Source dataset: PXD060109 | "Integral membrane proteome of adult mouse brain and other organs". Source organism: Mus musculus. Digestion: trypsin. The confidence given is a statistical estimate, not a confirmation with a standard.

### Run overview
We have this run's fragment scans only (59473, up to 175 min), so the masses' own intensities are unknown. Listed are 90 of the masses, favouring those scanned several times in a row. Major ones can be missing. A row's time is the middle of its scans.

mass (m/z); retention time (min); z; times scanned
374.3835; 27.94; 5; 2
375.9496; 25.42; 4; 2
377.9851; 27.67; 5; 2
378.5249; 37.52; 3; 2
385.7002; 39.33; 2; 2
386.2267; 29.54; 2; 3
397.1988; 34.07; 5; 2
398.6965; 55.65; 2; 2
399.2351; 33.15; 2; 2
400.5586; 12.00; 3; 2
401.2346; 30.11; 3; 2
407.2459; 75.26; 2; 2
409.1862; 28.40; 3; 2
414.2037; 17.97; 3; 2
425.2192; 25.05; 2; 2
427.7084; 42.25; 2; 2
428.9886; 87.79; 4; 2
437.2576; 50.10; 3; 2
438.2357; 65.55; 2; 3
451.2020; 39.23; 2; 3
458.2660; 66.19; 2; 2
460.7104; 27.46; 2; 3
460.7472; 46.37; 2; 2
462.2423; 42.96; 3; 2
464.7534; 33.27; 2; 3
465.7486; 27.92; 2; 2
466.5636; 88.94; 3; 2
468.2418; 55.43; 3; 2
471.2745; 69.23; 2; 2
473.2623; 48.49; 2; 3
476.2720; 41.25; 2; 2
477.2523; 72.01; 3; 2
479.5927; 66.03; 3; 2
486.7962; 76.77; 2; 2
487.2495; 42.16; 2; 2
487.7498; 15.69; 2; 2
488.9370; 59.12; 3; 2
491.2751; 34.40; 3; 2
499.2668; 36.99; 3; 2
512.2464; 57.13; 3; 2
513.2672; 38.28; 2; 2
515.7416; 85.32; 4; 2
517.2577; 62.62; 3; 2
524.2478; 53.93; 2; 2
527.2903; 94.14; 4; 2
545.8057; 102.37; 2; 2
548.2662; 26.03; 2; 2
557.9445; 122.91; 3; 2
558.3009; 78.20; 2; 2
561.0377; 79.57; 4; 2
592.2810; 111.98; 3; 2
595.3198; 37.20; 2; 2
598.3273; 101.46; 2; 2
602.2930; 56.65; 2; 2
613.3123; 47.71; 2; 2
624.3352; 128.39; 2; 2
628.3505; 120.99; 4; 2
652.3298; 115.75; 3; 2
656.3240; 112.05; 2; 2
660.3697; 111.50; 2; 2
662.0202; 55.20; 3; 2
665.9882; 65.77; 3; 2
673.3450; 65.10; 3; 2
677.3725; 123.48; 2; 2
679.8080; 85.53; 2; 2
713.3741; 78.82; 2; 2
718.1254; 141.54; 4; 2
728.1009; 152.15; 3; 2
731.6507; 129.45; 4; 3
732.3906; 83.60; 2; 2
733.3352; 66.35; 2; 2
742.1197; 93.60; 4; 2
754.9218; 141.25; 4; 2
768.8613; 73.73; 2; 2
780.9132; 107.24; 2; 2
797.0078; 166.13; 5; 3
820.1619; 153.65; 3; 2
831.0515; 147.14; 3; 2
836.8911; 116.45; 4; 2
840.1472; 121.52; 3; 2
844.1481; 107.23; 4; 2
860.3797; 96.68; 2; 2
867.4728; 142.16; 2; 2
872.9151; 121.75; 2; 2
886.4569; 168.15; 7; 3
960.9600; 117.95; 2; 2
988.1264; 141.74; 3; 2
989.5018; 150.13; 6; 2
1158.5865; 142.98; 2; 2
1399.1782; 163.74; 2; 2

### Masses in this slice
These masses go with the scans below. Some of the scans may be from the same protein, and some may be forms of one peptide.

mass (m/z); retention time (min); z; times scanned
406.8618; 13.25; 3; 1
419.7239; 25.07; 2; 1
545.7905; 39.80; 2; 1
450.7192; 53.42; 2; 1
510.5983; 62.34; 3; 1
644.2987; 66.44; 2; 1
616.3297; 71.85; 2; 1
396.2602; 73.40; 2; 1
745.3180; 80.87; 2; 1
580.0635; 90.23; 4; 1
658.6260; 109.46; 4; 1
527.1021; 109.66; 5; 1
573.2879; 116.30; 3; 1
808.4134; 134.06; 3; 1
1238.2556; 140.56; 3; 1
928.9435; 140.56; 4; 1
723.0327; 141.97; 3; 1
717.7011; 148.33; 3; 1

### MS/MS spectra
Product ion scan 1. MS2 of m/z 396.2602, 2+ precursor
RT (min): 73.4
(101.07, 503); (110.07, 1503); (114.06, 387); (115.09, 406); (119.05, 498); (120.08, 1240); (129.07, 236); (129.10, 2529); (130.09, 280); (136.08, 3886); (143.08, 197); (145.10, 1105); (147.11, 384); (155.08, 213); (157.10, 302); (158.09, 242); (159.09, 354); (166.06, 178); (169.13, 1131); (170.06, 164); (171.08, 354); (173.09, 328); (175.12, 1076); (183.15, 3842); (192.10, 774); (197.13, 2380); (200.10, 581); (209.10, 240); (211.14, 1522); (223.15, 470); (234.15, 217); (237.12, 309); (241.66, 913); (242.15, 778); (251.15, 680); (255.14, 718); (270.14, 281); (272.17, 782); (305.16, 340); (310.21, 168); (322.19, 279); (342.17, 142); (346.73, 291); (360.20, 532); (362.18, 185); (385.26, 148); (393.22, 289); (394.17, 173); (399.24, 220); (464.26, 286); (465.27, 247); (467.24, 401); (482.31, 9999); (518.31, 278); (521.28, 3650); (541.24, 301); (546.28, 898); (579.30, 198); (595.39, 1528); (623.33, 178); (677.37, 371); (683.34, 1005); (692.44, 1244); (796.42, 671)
Labelled peaks:
- y1 +R, 175.12
- y2 +P, 272.17
- y3 +I, 385.26
- y4 +P, 482.31
- y4^2+, 241.66
- y5 +I, 595.39
- y6 +P, 692.44
- y6^2+, 346.73
- b2 +VP, 197.13
- b3 +I, 310.21
- y1-NH3, 158.09
- y2-NH3, 255.14
- a2, 169.13
Likeliest peptide: VPIPIPR
Estimated confidence: firm, 99%
Source protein: Cytochrome P450 4A12A (Cyp4a12a, Q91WL5) (or a close relative)

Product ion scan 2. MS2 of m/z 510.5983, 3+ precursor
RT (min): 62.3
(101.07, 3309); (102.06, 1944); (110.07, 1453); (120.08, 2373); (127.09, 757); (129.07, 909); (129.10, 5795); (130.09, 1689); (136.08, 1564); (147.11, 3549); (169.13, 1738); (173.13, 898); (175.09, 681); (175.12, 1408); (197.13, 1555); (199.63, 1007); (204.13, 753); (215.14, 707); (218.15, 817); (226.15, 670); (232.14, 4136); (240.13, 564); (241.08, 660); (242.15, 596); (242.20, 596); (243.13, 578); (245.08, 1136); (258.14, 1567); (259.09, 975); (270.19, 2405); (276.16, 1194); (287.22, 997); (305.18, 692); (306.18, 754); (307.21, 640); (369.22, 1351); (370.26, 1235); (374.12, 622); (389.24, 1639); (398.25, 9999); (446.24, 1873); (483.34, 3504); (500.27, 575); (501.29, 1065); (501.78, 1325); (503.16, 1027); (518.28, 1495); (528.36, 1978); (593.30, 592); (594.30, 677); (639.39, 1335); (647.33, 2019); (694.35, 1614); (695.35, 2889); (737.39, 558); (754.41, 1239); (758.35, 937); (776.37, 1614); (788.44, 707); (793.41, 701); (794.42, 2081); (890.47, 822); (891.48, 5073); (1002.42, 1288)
Labelled peaks:
- y1 +K, 147.11
- y2 +E, 276.16
- y3 +L, 389.24
- y4 +E, 518.28
- y5 +E, 647.33
- y6 +E, 776.37
- b2 +RI, 270.19
- b3 +Q, 398.25
- b3^2+, 199.63
- b5 +LQ, 639.39
- b6 +D, 754.41
- y1-H2O, 129.10
- y1-NH3, 130.09
- y2-H2O, 258.14
- y4-H2O, 500.27
- y6-H2O, 758.35
- y8-NH3, 1002.42
- b2-NH3^2+, 127.09
- b6-NH3, 737.39
- a2, 242.20
- a3, 370.26
- internal DEE, 374.12
- internal DEEE, 503.16
- Imm-Q, 101.07
- Imm-E, 102.06
Likeliest peptide: RIQLQDEEELEK
Estimated confidence: firm, 99%
Source protein: Cytochrome P450 4A12A (Cyp4a12a, Q91WL5)

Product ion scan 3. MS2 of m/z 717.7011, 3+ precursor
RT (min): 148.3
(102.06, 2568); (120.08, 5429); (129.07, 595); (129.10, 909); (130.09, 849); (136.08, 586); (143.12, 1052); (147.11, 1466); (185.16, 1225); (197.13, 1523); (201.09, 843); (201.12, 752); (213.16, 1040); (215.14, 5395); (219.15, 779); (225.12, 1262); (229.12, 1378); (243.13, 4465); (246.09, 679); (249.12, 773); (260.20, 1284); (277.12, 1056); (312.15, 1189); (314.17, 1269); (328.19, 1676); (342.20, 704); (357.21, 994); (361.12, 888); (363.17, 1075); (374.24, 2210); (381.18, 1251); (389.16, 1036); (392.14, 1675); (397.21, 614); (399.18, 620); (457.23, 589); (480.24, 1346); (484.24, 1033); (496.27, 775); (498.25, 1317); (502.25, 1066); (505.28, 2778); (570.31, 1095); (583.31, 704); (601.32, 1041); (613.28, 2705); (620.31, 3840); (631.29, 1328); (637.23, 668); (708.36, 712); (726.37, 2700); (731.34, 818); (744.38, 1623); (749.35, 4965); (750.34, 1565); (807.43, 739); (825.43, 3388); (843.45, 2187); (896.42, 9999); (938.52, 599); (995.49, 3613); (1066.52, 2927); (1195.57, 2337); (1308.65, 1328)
Labelled peaks:
- y1 +K, 147.11
- y2 +L, 260.20
- y3 +N, 374.24
- y4 +M, 505.28
- y5 +D, 620.31
- y6 +E, 749.35
- y7 +F, 896.42
- y8 +V, 995.49
- y9 +A, 1066.52
- y10 +E, 1195.57
- y11 +I, 1308.65
- b2 +EL, 243.13
- b6, 631.29
- b7 +L, 744.38
- b8 +V, 843.45
- y1-H2O, 129.10
- y1-NH3, 130.09
- y3-NH3, 357.21
- y6-H2O, 731.34
- b2-H2O, 225.12
- b3-H2O, 312.15
- b4-H2O, 399.18
- b6-H2O, 613.28
- b7-H2O, 726.37
- b8-H2O, 825.43
- b9-H2O, 938.52
- a1, 102.06
- a2, 215.14
- internal LV-CO, 185.16
- internal EA, 201.09
- internal LS, 201.12
- internal LV, 213.16
- internal DL, 229.12
- internal MN, 246.09
- internal FE-CO, 249.12
- internal FE, 277.12
- internal IEA, 314.17
- internal VDL, 328.19
- internal VIE, 342.20
- internal DMN, 361.12
- internal SSVD, 389.16
- internal FED, 392.14
- Imm-F, 120.08
Likeliest peptide: ELSSVDLVIEAVFEDMNLK
Estimated confidence: firm, 99%
Source protein: Peroxisomal bifunctional enzyme (Ehhadh, Q9DBM2)

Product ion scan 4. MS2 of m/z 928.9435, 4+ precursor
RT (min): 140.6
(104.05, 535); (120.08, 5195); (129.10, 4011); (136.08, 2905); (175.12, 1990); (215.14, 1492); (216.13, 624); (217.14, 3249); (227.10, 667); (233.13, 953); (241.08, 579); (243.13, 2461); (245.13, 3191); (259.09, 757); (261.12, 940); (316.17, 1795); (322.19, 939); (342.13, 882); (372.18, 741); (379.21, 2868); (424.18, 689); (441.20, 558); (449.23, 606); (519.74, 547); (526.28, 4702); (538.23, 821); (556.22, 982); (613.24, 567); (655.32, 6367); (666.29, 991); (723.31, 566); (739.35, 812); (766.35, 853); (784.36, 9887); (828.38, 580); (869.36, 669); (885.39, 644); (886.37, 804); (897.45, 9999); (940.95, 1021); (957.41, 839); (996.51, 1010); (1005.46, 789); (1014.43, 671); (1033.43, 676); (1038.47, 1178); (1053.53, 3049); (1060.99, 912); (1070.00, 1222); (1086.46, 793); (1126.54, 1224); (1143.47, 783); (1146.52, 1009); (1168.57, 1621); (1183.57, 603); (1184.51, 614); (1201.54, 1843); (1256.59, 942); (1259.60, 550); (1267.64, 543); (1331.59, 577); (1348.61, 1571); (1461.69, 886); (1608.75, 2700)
Labelled peaks:
- y1 +R, 175.12
- y2 +F, 322.19
- y3 +G, 379.21
- y4 +F, 526.28
- y5 +E, 655.32
- y6 +E, 784.36
- y7 +L, 897.45
- y7^2+, 449.23
- y8 +V, 996.51
- y9 +G, 1053.53
- y10 +D, 1168.57
- y11 +V, 1267.64
- y14 +PED, 1608.75
- y17^2+ +GSK, 940.95
- y19^2+ +EE, 1070.00
- y20^2+ +I, 1126.54
- b2 +ML, 245.13
- b3 +A, 316.17
- b6 +PYY, 739.35
- b9 +NQG, 1038.47
- b10 +Y, 1201.54
- b11 +F, 1348.61
- b12 +L, 1461.69
- y6-H2O, 766.35
- y19-H2O^2+, 1060.99
- b10-NH3, 1184.51
- b11-NH3, 1331.59
- a2, 217.14
- internal IE-CO, 215.14
- internal SK, 216.13
- internal PE, 227.10
- internal PY-CO, 233.13
- internal EE-H2O, 241.08
- internal IE, 243.13
- internal EE, 259.09
- internal PY, 261.12
- internal PED, 342.13
- internal IEE, 372.18
- internal PYY, 424.18
- internal PEDV, 441.20
- internal PYYN, 538.23
- internal PEDVD, 556.22
- internal PEDVDG, 613.24
- internal PYYNQ, 666.29
- internal PYYNQG, 723.31
- Imm-M, 104.05
- Imm-F, 120.08
- Imm-Y, 136.08
Likeliest peptide: MLAPYYNQGYFLIEEGSKPEDVDGVLEEFGFR
Estimated confidence: firm, 99%
Source protein: Peroxisomal bifunctional enzyme (Ehhadh, Q9DBM2)

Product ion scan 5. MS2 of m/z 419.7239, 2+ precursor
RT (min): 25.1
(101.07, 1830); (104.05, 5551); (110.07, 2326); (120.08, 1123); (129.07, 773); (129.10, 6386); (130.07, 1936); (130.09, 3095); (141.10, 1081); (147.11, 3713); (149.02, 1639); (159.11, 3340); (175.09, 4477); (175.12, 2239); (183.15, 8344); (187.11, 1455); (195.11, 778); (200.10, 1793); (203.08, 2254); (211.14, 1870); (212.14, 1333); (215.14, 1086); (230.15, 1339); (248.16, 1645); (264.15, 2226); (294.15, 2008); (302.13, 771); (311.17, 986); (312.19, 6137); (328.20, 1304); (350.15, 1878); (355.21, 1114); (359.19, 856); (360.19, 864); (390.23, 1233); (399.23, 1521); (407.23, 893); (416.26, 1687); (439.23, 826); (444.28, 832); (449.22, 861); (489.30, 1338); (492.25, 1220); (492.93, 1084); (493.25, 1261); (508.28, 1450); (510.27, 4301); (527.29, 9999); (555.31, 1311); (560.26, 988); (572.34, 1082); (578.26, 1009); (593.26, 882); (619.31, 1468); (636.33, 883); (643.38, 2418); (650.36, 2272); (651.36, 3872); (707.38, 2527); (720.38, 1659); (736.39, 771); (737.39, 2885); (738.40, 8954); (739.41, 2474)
Labelled peaks:
- y1 +K, 147.11
- y4 +SGV, 390.23
- y5 +V, 489.30
- b3 +(pyro)-QTH, 350.15
- b4 +V, 449.22
- y1-H2O, 129.10
- y1-NH3, 130.09
- y4-NH3^2+, 187.11
- Imm-Q, 101.07
- Imm-H, 110.07
Likeliest peptide: (pyro)-QTHVSGVK
Estimated confidence: good, 90%
Source protein: S-adenosyl-L-methionine-dependent tRNA 4-demethylwyosine synthase TYW1 (Tyw1, Q8BJM7)

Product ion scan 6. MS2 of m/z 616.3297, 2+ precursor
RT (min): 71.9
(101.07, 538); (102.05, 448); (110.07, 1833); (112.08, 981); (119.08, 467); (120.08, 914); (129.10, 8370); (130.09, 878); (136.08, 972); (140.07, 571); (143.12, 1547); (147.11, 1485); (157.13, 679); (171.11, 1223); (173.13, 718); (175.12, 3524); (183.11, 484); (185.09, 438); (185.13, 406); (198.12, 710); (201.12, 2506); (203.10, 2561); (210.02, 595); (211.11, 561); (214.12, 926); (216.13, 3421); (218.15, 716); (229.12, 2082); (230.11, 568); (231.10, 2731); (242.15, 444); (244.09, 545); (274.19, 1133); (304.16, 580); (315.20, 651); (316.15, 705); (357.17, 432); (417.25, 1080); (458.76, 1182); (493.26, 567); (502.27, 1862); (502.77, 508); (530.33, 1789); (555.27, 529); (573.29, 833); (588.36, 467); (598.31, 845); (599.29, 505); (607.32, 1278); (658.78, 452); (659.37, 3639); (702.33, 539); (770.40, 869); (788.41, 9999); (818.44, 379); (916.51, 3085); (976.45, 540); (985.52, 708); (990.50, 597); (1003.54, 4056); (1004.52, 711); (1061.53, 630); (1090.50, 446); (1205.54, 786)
Labelled peaks:
- y1 +R, 175.12
- y2 +E, 304.16
- y3 +L, 417.25
- y4 +I, 530.33
- y5 +E, 659.37
- y6 +E, 788.41
- y7 +K, 916.51
- y7^2+, 458.76
- y8 +S, 1003.54
- y8^2+, 502.27
- b2 +(fo)-SI, 229.12
- b3 +S, 316.15
- b5 +KE, 573.29
- b6 +E, 702.33
- y6-H2O, 770.40
- y8-H2O^2+, 493.26
- b2-H2O, 211.11
- a2, 201.12
- parent-H2O^2+, 607.32
- internal SK-H2O, 198.12
- internal SK, 216.13
- Imm-E, 102.05
Likeliest peptide: (fo)-SISKEEILER
Estimated confidence: good, 85%
Source protein: Peroxisomal bifunctional enzyme (Ehhadh, Q9DBM2)

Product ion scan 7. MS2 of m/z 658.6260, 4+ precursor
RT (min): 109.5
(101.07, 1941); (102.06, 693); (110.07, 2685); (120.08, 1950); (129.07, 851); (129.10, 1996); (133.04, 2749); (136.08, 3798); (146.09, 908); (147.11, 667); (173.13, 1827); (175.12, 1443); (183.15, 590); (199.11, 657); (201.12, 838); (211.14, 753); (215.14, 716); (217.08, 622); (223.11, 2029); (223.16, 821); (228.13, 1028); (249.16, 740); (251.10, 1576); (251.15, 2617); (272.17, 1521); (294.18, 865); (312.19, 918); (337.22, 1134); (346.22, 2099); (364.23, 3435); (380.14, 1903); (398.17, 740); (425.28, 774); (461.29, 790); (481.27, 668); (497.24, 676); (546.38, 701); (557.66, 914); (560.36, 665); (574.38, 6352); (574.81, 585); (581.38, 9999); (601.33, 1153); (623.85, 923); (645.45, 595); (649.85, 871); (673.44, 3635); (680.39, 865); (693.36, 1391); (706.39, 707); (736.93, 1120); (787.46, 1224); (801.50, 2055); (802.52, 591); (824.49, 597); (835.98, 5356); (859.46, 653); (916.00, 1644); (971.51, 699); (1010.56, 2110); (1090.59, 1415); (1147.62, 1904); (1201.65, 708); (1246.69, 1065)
Labelled peaks:
- y1 +R, 175.12
- y2 +P, 272.17
- y5 +PLV, 581.38
- y9, 1010.56
- y10 +H, 1147.62
- y11 +V, 1246.69
- y11^2+, 623.85
- y12^2+ +I, 680.39
- y13^2+ +L, 736.93
- y14^2+ +T, 787.46
- y15^2+ +P, 835.98
- y15^3+, 557.66
- y16^2+ +C(cam), 916.00
- b2 +HL, 251.15
- b3 +L, 364.23
- b4 +P, 461.29
- b6 +LV, 673.44
- b6^2+, 337.22
- b7 +Q, 801.50
- b8^2+ +C(cam), 481.27
- y17-NH3^2+, 971.51
- b3-H2O, 346.22
- a2, 223.16
- internal LP-CO, 183.15
- internal PT, 199.11
- internal LP, 211.14
- internal TL, 215.14
- internal VQ, 228.13
- internal PTL-H2O, 294.18
- internal PTL, 312.19
- internal PTLI, 425.28
- Imm-Q, 101.07
- Imm-E, 102.06
- Imm-H, 110.07
- Imm-C(cam), 133.04
Likeliest peptide: HLLPLVQC(cam)PTLIVHGEKDPLVPR
Estimated confidence: firm, 99%
Source protein: Serine hydrolase BPHL (Bphl, Q8R164)

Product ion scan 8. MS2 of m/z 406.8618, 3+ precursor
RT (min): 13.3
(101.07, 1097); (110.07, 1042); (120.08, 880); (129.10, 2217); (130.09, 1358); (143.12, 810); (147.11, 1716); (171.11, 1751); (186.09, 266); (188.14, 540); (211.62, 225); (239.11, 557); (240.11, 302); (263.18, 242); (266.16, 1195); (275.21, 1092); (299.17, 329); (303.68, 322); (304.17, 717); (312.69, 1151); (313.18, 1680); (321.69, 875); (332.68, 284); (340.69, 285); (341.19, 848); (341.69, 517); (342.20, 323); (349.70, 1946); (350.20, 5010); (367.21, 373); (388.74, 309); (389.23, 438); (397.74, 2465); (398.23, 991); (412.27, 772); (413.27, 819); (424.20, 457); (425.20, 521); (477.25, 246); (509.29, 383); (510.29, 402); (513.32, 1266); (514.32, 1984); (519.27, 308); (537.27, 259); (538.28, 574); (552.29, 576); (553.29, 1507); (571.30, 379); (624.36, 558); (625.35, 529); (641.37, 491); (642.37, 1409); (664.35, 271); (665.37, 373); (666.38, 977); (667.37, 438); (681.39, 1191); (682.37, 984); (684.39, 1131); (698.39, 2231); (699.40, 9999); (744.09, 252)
Labelled peaks: none
Likeliest peptide: no peptide assigned

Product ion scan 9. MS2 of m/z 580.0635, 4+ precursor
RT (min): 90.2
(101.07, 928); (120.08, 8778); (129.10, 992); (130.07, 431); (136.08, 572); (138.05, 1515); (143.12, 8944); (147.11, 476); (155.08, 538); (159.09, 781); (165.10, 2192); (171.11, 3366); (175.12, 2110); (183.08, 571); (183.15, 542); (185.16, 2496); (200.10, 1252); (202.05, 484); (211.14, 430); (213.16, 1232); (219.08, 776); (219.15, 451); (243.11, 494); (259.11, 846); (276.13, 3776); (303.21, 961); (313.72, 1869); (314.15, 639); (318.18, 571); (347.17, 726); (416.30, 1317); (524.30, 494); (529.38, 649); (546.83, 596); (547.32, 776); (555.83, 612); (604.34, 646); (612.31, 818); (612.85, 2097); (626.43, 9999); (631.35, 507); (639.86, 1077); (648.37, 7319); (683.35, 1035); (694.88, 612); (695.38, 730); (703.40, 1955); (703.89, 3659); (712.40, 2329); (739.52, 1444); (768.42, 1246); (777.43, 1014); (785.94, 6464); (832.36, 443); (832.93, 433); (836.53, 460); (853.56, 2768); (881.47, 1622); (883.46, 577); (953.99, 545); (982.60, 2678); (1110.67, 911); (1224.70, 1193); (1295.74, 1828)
Labelled peaks:
- y1 +K, 147.11
- y6, 612.31
- y7 +A, 683.35
- y9 +SL, 883.46
- y15^2+, 832.93
- y16^2+ +P, 881.47
- b2 +LV, 213.16
- y1-H2O, 129.10
- a2, 185.16
- Imm-Q, 101.07
- Imm-W, 159.09
Likeliest peptide: LVAQGSPPLKEWQSLAGPHSSK
Estimated confidence: good, 90%
Source protein: Peroxisomal bifunctional enzyme (Ehhadh, Q9DBM2)
Likely co-fragmented peptide: AVFQANQENLPILKR, charge 3, m/z 581.00; its peaks: b2 171.11, y1 175.12, y2 303.21, b3 318.18, y3 416.30, y4 529.38, y5 626.43, y6 739.52, y7 853.56, y8 982.60, y9 1110.67, y10 1224.70, y11 1295.74

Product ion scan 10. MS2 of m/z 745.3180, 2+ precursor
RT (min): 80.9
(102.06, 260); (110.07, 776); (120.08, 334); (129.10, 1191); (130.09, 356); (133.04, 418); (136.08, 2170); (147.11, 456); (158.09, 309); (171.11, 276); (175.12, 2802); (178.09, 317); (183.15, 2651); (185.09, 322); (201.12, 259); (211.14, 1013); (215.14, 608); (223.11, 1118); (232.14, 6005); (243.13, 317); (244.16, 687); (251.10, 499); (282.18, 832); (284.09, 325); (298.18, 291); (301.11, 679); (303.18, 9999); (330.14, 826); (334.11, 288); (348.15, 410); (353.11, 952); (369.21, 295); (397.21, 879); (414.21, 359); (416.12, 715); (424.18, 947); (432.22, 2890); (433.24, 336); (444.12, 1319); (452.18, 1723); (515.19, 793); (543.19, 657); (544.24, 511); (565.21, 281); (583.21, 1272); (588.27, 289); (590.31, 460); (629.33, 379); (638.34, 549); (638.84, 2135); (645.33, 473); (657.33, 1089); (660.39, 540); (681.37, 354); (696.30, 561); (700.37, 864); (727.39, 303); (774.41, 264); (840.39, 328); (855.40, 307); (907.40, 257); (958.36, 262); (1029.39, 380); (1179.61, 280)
Labelled peaks:
- y1 +R, 175.12
- y2 +G, 232.14
- y3 +A, 303.18
- y4 +E, 432.22
- y5 +C(triox), 583.21
- y6 +L, 696.30
- y8 +DM(ox), 958.36
- y9 +A, 1029.39
- b2 +YS, 251.10
- b3 +P, 348.15
- y1-NH3, 158.09
- y4-H2O, 414.21
- y5-H2O, 565.21
- b3-H2O, 330.14
- a2, 223.11
- internal PI-CO, 183.15
- internal SP, 185.09
- internal PI, 211.14
- internal PIA, 282.18
- internal SPI, 298.18
- internal ADM(ox), 334.11
- internal SPIA, 369.21
- internal PIAD, 397.21
- internal PIADM(ox), 544.24
- internal PIADM(ox)L, 657.33
- Imm-E, 102.06
- Imm-Y, 136.08
Likeliest peptide: YSPIADM(ox)LC(triox)EAGR
Estimated confidence: good, 90%
Source protein: Peroxisomal bifunctional enzyme (Ehhadh, Q9DBM2)

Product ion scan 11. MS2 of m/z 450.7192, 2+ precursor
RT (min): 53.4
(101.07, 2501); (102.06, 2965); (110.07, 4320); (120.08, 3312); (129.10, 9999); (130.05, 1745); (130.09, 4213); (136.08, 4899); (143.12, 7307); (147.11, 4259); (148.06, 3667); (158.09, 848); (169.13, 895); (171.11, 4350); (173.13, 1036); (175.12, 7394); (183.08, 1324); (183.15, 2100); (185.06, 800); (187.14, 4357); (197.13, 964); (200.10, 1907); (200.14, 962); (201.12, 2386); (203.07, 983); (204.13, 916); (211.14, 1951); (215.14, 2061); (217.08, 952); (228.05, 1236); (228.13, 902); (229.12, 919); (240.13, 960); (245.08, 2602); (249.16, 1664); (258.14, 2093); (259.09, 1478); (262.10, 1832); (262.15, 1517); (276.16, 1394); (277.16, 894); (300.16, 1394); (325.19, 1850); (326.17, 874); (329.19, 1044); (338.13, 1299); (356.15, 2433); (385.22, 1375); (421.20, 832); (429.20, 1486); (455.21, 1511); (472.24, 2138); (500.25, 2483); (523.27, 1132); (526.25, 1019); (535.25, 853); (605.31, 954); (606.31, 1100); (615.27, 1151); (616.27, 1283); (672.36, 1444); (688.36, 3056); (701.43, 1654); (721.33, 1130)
Labelled peaks:
- y1 +E, 148.06
- y2 +N, 262.10
- y4 +PL, 472.24
- b2 +AV, 171.11
- b3 +E, 300.16
- b4 +E, 429.20
- b5 +P, 526.25
- y1-H2O, 130.05
- y2-NH3, 245.08
- y4-NH3, 455.21
- a2, 143.12
- internal PLN, 325.19
- internal EEP-H2O, 338.13
- internal EEP, 356.15
- Imm-E, 102.06
Likeliest peptide: AVEEPLNE
Estimated confidence: firm, 99%
Source protein: CD47 antigen (Rh-related antigen, integrin-associated signal transducer) (Cd47, A0A2R8VI94)

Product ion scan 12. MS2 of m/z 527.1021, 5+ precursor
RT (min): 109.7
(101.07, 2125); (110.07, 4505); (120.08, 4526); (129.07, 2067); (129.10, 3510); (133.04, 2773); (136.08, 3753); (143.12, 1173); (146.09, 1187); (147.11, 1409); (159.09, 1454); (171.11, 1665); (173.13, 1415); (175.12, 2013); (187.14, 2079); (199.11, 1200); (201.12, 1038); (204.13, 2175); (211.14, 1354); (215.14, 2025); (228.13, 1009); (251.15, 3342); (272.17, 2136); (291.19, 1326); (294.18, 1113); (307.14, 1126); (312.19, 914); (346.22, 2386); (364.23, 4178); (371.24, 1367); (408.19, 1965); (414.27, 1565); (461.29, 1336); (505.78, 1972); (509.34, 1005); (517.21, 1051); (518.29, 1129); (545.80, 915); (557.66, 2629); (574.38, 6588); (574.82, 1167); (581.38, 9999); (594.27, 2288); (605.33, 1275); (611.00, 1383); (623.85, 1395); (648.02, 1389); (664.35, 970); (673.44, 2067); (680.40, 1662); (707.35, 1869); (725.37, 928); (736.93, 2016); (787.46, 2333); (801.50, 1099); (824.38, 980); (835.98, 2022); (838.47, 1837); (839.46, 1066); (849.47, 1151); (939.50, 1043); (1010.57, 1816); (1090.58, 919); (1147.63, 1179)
Same neutral mass as scan 7, at another charge and at about the same time. The peaks in common include that scan's y9, y10, y11^2+, y12^2+, y13^2+, y14^2+, y15^2+ and y15^3+.
Labelled peaks:
- y1 +R, 175.12
- y2 +P, 272.17
- y3 +V, 371.24
- y5 +PL, 581.38
- y5^2+, 291.19
- y9, 1010.57
- y10 +H, 1147.63
- y11^2+ +V, 623.85
- y12^2+ +I, 680.40
- y13^2+ +L, 736.93
- y14^2+ +T, 787.46
- y15^2+ +P, 835.98
- y15^3+, 557.66
- y16^3+ +C(cam), 611.00
- b2 +HL, 251.15
- b3 +L, 364.23
- b4 +P, 461.29
- b6 +LV, 673.44
- b7 +Q, 801.50
- b3-H2O, 346.22
- internal PT-CO, 171.11
- internal TL-CO, 187.14
- internal PT, 199.11
- internal LP, 211.14
- internal TL, 215.14
- internal VQ, 228.13
- internal PTL-H2O, 294.18
- internal PTL, 312.19
- Imm-Q, 101.07
- Imm-H, 110.07
- Imm-C(cam), 133.04
Likeliest peptide: HLLPLVQC(cam)PTLIVHGEKDPLVPR
Estimated confidence: firm, 99%
Source protein: Serine hydrolase BPHL (Bphl, Q8R164)

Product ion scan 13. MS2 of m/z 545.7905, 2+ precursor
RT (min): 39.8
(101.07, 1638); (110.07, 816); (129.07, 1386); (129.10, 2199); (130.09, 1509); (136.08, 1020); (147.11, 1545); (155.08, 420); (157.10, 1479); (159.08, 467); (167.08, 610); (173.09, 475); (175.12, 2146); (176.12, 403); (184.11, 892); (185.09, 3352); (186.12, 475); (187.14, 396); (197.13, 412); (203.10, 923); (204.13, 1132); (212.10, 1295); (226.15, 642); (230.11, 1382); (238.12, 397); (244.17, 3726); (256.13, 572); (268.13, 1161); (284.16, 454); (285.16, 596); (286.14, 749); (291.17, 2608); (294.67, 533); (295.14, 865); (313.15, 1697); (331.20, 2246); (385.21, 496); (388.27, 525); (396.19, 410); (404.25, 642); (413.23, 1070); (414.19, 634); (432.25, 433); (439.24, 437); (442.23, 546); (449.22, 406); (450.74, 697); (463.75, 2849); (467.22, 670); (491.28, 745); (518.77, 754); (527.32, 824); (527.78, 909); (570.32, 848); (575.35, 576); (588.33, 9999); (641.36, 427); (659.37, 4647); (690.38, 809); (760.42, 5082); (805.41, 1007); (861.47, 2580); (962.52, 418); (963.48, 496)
Labelled peaks:
- y1 +K, 147.11
- y2 +G, 204.13
- y3 +S, 291.17
- y4 +L, 404.25
- y5 +S, 491.28
- y6 +P, 588.33
- y6^2+, 294.67
- y7 +A, 659.37
- y8 +T, 760.42
- y9 +T, 861.47
- y10 +T, 962.52
- b2 +GA, 129.07
- b3 +T, 230.11
- y1-H2O, 129.10
- y1-NH3, 130.09
- y2-H2O, 186.12
- y6-H2O, 570.32
- y7-H2O, 641.36
- b3-H2O, 212.10
- b4-H2O, 313.15
- b5-H2O, 414.19
- a2, 101.07
- internal AT-H2O, 155.08
- internal PS-CO, 157.10
- internal PS-H2O, 167.08
- internal AT, 173.09
- internal PS, 185.09
- internal TT, 203.10
- internal APS-H2O, 238.12
- internal APS, 256.13
- internal PSLS, 385.21
- internal PSLSG, 442.23
Likeliest peptide: GATTTAPSLSGK
Estimated confidence: firm, 99%
Source protein: Catenin beta-1 (Ctnnb1, Q02248)

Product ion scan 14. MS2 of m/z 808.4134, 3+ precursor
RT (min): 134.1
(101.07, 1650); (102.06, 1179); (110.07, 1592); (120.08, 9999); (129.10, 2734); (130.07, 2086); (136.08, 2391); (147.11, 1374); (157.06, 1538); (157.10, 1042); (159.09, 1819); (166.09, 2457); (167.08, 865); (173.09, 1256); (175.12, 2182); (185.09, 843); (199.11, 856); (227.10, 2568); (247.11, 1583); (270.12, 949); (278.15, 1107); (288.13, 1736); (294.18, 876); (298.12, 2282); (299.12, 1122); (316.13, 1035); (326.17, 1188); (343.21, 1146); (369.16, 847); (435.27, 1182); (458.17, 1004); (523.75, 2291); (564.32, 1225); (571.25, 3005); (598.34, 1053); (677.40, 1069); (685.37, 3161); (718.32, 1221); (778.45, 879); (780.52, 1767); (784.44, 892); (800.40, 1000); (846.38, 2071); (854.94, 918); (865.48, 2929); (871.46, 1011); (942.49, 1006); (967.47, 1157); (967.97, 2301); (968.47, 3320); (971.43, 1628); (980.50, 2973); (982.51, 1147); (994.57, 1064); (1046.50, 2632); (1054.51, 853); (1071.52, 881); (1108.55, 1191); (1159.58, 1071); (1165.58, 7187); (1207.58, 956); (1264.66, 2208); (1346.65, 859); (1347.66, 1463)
Labelled peaks:
- y1 +R, 175.12
- y3 +IF, 435.27
- y4 +E, 564.32
- y5 +L, 677.40
- y6 +T, 778.45
- y7 +S, 865.48
- y8 +D, 980.50
- y9 +Q, 1108.55
- y10 +G, 1165.58
- y11 +V, 1264.66
- b2 +VM(ox), 247.11
- b8, 1046.50
- b8^2+, 523.75
- b9 +I, 1159.58
- b8-CH4SO, 982.51
- Imm-Q, 101.07
- Imm-E, 102.06
- Imm-F, 120.08
- Imm-W, 159.09
Likeliest peptide: VM(ox)LDKWEQIVGQDSTLEIFR
Estimated confidence: firm, 99%
Source protein: Cytochrome P450 4A12A (Cyp4a12a, Q91WL5)

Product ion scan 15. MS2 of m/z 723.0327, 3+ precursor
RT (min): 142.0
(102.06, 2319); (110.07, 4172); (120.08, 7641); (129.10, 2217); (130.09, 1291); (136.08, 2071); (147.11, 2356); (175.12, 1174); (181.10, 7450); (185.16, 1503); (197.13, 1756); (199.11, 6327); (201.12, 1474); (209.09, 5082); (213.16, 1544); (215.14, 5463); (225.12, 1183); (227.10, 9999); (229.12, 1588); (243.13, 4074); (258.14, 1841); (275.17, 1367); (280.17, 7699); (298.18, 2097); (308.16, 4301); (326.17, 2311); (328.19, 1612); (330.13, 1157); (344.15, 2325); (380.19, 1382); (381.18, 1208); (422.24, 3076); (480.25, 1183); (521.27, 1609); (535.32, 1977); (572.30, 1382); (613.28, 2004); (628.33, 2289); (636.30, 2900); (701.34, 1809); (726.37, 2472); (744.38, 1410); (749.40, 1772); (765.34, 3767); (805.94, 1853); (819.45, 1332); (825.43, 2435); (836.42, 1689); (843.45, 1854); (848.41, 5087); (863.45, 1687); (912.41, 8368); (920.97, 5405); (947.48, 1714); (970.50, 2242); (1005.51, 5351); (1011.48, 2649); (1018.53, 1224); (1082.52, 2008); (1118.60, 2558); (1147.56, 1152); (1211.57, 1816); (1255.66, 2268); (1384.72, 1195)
Against scan 3, this peptide measures about 15.99 Da heavier. Shared peaks include scan 3's b2, b7, b8 and y1. Moved by the same mass: scan 3's y4 to 521.27, y5 to 636.30, y6 to 765.34, y7 to 912.41, y8 to 1011.48.
Labelled peaks:
- y1 +K, 147.11
- y4 +M(ox)NL, 521.27
- y5 +D, 636.30
- y6 +E, 765.34
- y7 +F, 912.41
- y8 +V, 1011.48
- y9 +A, 1082.52
- y10 +E, 1211.57
- b2 +EL, 243.13
- b7, 744.38
- b8 +V, 843.45
- y1-H2O, 129.10
- y1-NH3, 130.09
- y5-CH4SO, 572.30
- y6-CH4SO, 701.34
- y7-CH4SO, 848.41
- y8-CH4SO, 947.48
- y10-CH4SO, 1147.56
- b2-H2O, 225.12
- b6-H2O, 613.28
- b7-H2O, 726.37
- b8-H2O, 825.43
- a1, 102.06
- a2, 215.14
- internal VDL, 328.19
- Imm-F, 120.08
Likeliest peptide: ELSSVDLVIEAVFEDM(ox)NLK
Estimated confidence: firm, 99%
Source protein: Peroxisomal bifunctional enzyme (Ehhadh, Q9DBM2)

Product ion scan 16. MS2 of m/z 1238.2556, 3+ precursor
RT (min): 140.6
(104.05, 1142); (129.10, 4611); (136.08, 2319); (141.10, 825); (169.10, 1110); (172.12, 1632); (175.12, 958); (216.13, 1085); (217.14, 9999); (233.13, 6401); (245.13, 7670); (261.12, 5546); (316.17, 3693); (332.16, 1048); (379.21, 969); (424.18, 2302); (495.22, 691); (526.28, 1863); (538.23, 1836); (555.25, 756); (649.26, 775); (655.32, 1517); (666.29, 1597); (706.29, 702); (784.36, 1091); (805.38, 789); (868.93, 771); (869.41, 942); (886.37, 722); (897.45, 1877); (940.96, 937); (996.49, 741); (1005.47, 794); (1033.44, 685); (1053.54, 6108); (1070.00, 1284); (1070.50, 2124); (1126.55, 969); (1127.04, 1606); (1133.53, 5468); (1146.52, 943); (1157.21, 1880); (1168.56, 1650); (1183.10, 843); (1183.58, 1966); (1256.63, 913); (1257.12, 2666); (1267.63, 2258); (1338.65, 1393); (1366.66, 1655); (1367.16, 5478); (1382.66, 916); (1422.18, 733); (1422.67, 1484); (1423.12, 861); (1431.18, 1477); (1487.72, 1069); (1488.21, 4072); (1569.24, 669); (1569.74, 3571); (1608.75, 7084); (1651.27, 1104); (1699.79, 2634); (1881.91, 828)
The same neutral mass as scan 4, in a different charge state and at about the same time. The peaks in common include scan 4's y7, y9, y10, y11, y14, y17^2+, y19^2+ and y20^2+.
Labelled peaks:
- y1 +R, 175.12
- y3 +GF, 379.21
- y4 +F, 526.28
- y5 +E, 655.32
- y6 +E, 784.36
- y7 +L, 897.45
- y9 +GV, 1053.54
- y10 +D, 1168.56
- y11 +V, 1267.63
- y12 +D, 1382.66
- y14 +PE, 1608.75
- y15^2+ +K, 868.93
- y17^2+ +GS, 940.96
- y18^2+ +E, 1005.47
- y19^2+ +E, 1070.00
- y20^2+ +I, 1126.55
- y22^2+ +FL, 1256.63
- y24^2+ +GY, 1366.66
- y26^2+ +NQ, 1487.72
- y27^2+ +Y, 1569.24
- b2 +ML, 245.13
- b3 +A, 316.17
- y25-NH3^2+, 1422.18
- a2, 217.14
- internal AP-CO, 141.10
- internal AP, 169.10
- internal SK, 216.13
- internal PY-CO, 233.13
- internal PY, 261.12
- internal APY, 332.16
- internal PYY, 424.18
- internal APYY, 495.22
- internal PYYN, 538.23
- internal PYYNQ, 666.29
- Imm-M, 104.05
- Imm-Y, 136.08
- y19^2+ M+1, 1070.50
- y20^2+ M+1, 1127.04
- y22^2+ M+1, 1257.12
- y25-NH3^2+ M+1, 1422.67
Likeliest peptide: MLAPYYNQGYFLIEEGSKPEDVDGVLEEFGFR
Estimated confidence: firm, 99%
Source protein: Peroxisomal bifunctional enzyme (Ehhadh, Q9DBM2)

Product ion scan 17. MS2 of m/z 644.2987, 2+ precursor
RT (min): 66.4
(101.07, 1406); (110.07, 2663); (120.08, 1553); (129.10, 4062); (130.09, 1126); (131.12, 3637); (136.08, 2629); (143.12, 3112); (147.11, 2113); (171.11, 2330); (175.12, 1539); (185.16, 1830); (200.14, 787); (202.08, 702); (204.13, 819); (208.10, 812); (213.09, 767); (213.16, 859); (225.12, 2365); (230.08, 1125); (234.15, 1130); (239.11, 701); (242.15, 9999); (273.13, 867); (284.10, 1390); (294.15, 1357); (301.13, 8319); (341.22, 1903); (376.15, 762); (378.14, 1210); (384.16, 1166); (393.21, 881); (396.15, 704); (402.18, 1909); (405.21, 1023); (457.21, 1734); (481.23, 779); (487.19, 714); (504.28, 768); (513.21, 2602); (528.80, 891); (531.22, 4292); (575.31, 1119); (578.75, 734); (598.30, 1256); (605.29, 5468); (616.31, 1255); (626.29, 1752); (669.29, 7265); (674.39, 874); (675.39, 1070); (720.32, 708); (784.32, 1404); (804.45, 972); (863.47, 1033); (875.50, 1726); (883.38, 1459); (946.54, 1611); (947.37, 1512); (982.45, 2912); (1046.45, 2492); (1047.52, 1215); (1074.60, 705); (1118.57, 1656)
Labelled peaks:
- y1 +K, 147.11
- y2 +M(ox), 294.15
- y3 +Y, 457.21
- y5 +PD, 669.29
- y6 +D, 784.32
- y8 +VY, 1046.45
- b2 +IQ, 242.15
- b3 +V, 341.22
- b4 +Y, 504.28
- y1-H2O, 129.10
- y1-NH3, 130.09
- y3-CH4SO, 393.21
- y5-CH4SO, 605.29
- y6-CH4SO, 720.32
- y7-CH4SO, 883.38
- y8-CH4SO, 982.45
- y9-H2O^2+, 578.75
- b2-NH3, 225.12
- internal YDP, 376.15
- Imm-Q, 101.07
- Imm-Y, 136.08
Likeliest peptide: IQVYDPDYM(ox)K
Estimated confidence: firm, 99%
Source protein: Cytochrome P450 4A12A (Cyp4a12a, Q91WL5) (or a close relative)

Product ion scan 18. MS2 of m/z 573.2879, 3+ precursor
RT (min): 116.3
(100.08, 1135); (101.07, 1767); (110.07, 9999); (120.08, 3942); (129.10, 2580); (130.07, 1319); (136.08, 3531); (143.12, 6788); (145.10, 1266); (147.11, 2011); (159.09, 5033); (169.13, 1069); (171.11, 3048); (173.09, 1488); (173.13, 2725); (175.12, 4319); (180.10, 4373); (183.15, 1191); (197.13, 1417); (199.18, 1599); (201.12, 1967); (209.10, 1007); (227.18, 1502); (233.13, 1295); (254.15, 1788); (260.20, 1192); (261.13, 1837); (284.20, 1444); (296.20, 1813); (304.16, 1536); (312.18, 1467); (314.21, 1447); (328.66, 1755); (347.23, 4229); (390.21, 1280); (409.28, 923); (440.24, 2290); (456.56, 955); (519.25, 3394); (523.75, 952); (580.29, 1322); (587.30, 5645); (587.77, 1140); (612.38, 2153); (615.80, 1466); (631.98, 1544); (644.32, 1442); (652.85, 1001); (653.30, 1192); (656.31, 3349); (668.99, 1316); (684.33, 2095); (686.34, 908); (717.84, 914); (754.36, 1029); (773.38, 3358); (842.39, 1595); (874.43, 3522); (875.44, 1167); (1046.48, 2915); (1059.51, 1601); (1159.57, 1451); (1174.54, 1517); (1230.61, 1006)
Labelled peaks:
- y1 +R, 175.12
- y2 +H, 312.18
- y3 +Q, 440.24
- y4 +F, 587.30
- y5 +W, 773.38
- y6 +T, 874.43
- y8 +GQ, 1059.51
- y9 +D, 1174.54
- y9^2+, 587.77
- y10^2+ +L, 644.32
- y11^2+ +M(ox), 717.84
- b2 +GL, 171.11
- b3 +L, 284.20
- a2, 143.12
- internal LL-CO, 199.18
- internal LL, 227.18
- internal LM(ox)-CO, 233.13
- internal LM(ox), 261.13
- Imm-Q, 101.07
- Imm-H, 110.07
- Imm-F, 120.08
- Imm-W, 159.09
Likeliest peptide: GLLM(ox)LDGQTWFQHR
Estimated confidence: firm, 99%
Source protein: Cytochrome P450 4A12A (Cyp4a12a, Q91WL5)

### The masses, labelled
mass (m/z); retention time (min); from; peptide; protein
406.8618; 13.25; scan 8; unknown; -
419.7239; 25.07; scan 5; (pyro)-QTHVSGVK; Tyw1
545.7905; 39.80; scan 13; GATTTAPSLSGK; Ctnnb1
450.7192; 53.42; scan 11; AVEEPLNE; Cd47
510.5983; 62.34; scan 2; RIQLQDEEELEK; Cyp4a12a
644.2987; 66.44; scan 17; IQVYDPDYM(ox)K; Cyp4a12a (or a close relative)
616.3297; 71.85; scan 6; (fo)-SISKEEILER; Ehhadh
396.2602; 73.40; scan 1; VPIPIPR; Cyp4a12a (or a close relative)
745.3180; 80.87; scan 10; YSPIADM(ox)LC(triox)EAGR; Ehhadh
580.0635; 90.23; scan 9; LVAQGSPPLKEWQSLAGPHSSK; Ehhadh
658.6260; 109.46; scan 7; HLLPLVQC(cam)PTLIVHGEKDPLVPR; Bphl
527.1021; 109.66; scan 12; HLLPLVQC(cam)PTLIVHGEKDPLVPR; Bphl
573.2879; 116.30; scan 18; GLLM(ox)LDGQTWFQHR; Cyp4a12a
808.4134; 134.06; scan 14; VM(ox)LDKWEQIVGQDSTLEIFR; Cyp4a12a
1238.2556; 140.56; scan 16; MLAPYYNQGYFLIEEGSKPEDVDGVLEEFGFR; Ehhadh
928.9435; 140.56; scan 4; MLAPYYNQGYFLIEEGSKPEDVDGVLEEFGFR; Ehhadh
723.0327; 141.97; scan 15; ELSSVDLVIEAVFEDM(ox)NLK; Ehhadh
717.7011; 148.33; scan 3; ELSSVDLVIEAVFEDMNLK; Ehhadh

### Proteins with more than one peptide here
- Scans 1, 2, 14, 17 and 18: 5 peptides of Cytochrome P450 4A12A (Cyp4a12a, Q91WL5). These scans cover residues 95-104, 128-141, 166-185, 269-280 and 485-491 of its 508 residues. 2 of the peptides could also come from a close relative.
- Scans 3, 4, 6, 9, 10, 15 and 16: 5 peptides of Peroxisomal bifunctional enzyme (Ehhadh, Q9DBM2). These scans cover residues 366-384, 479-510, 553-565, 608-617 and 696-717 of its 718 residues.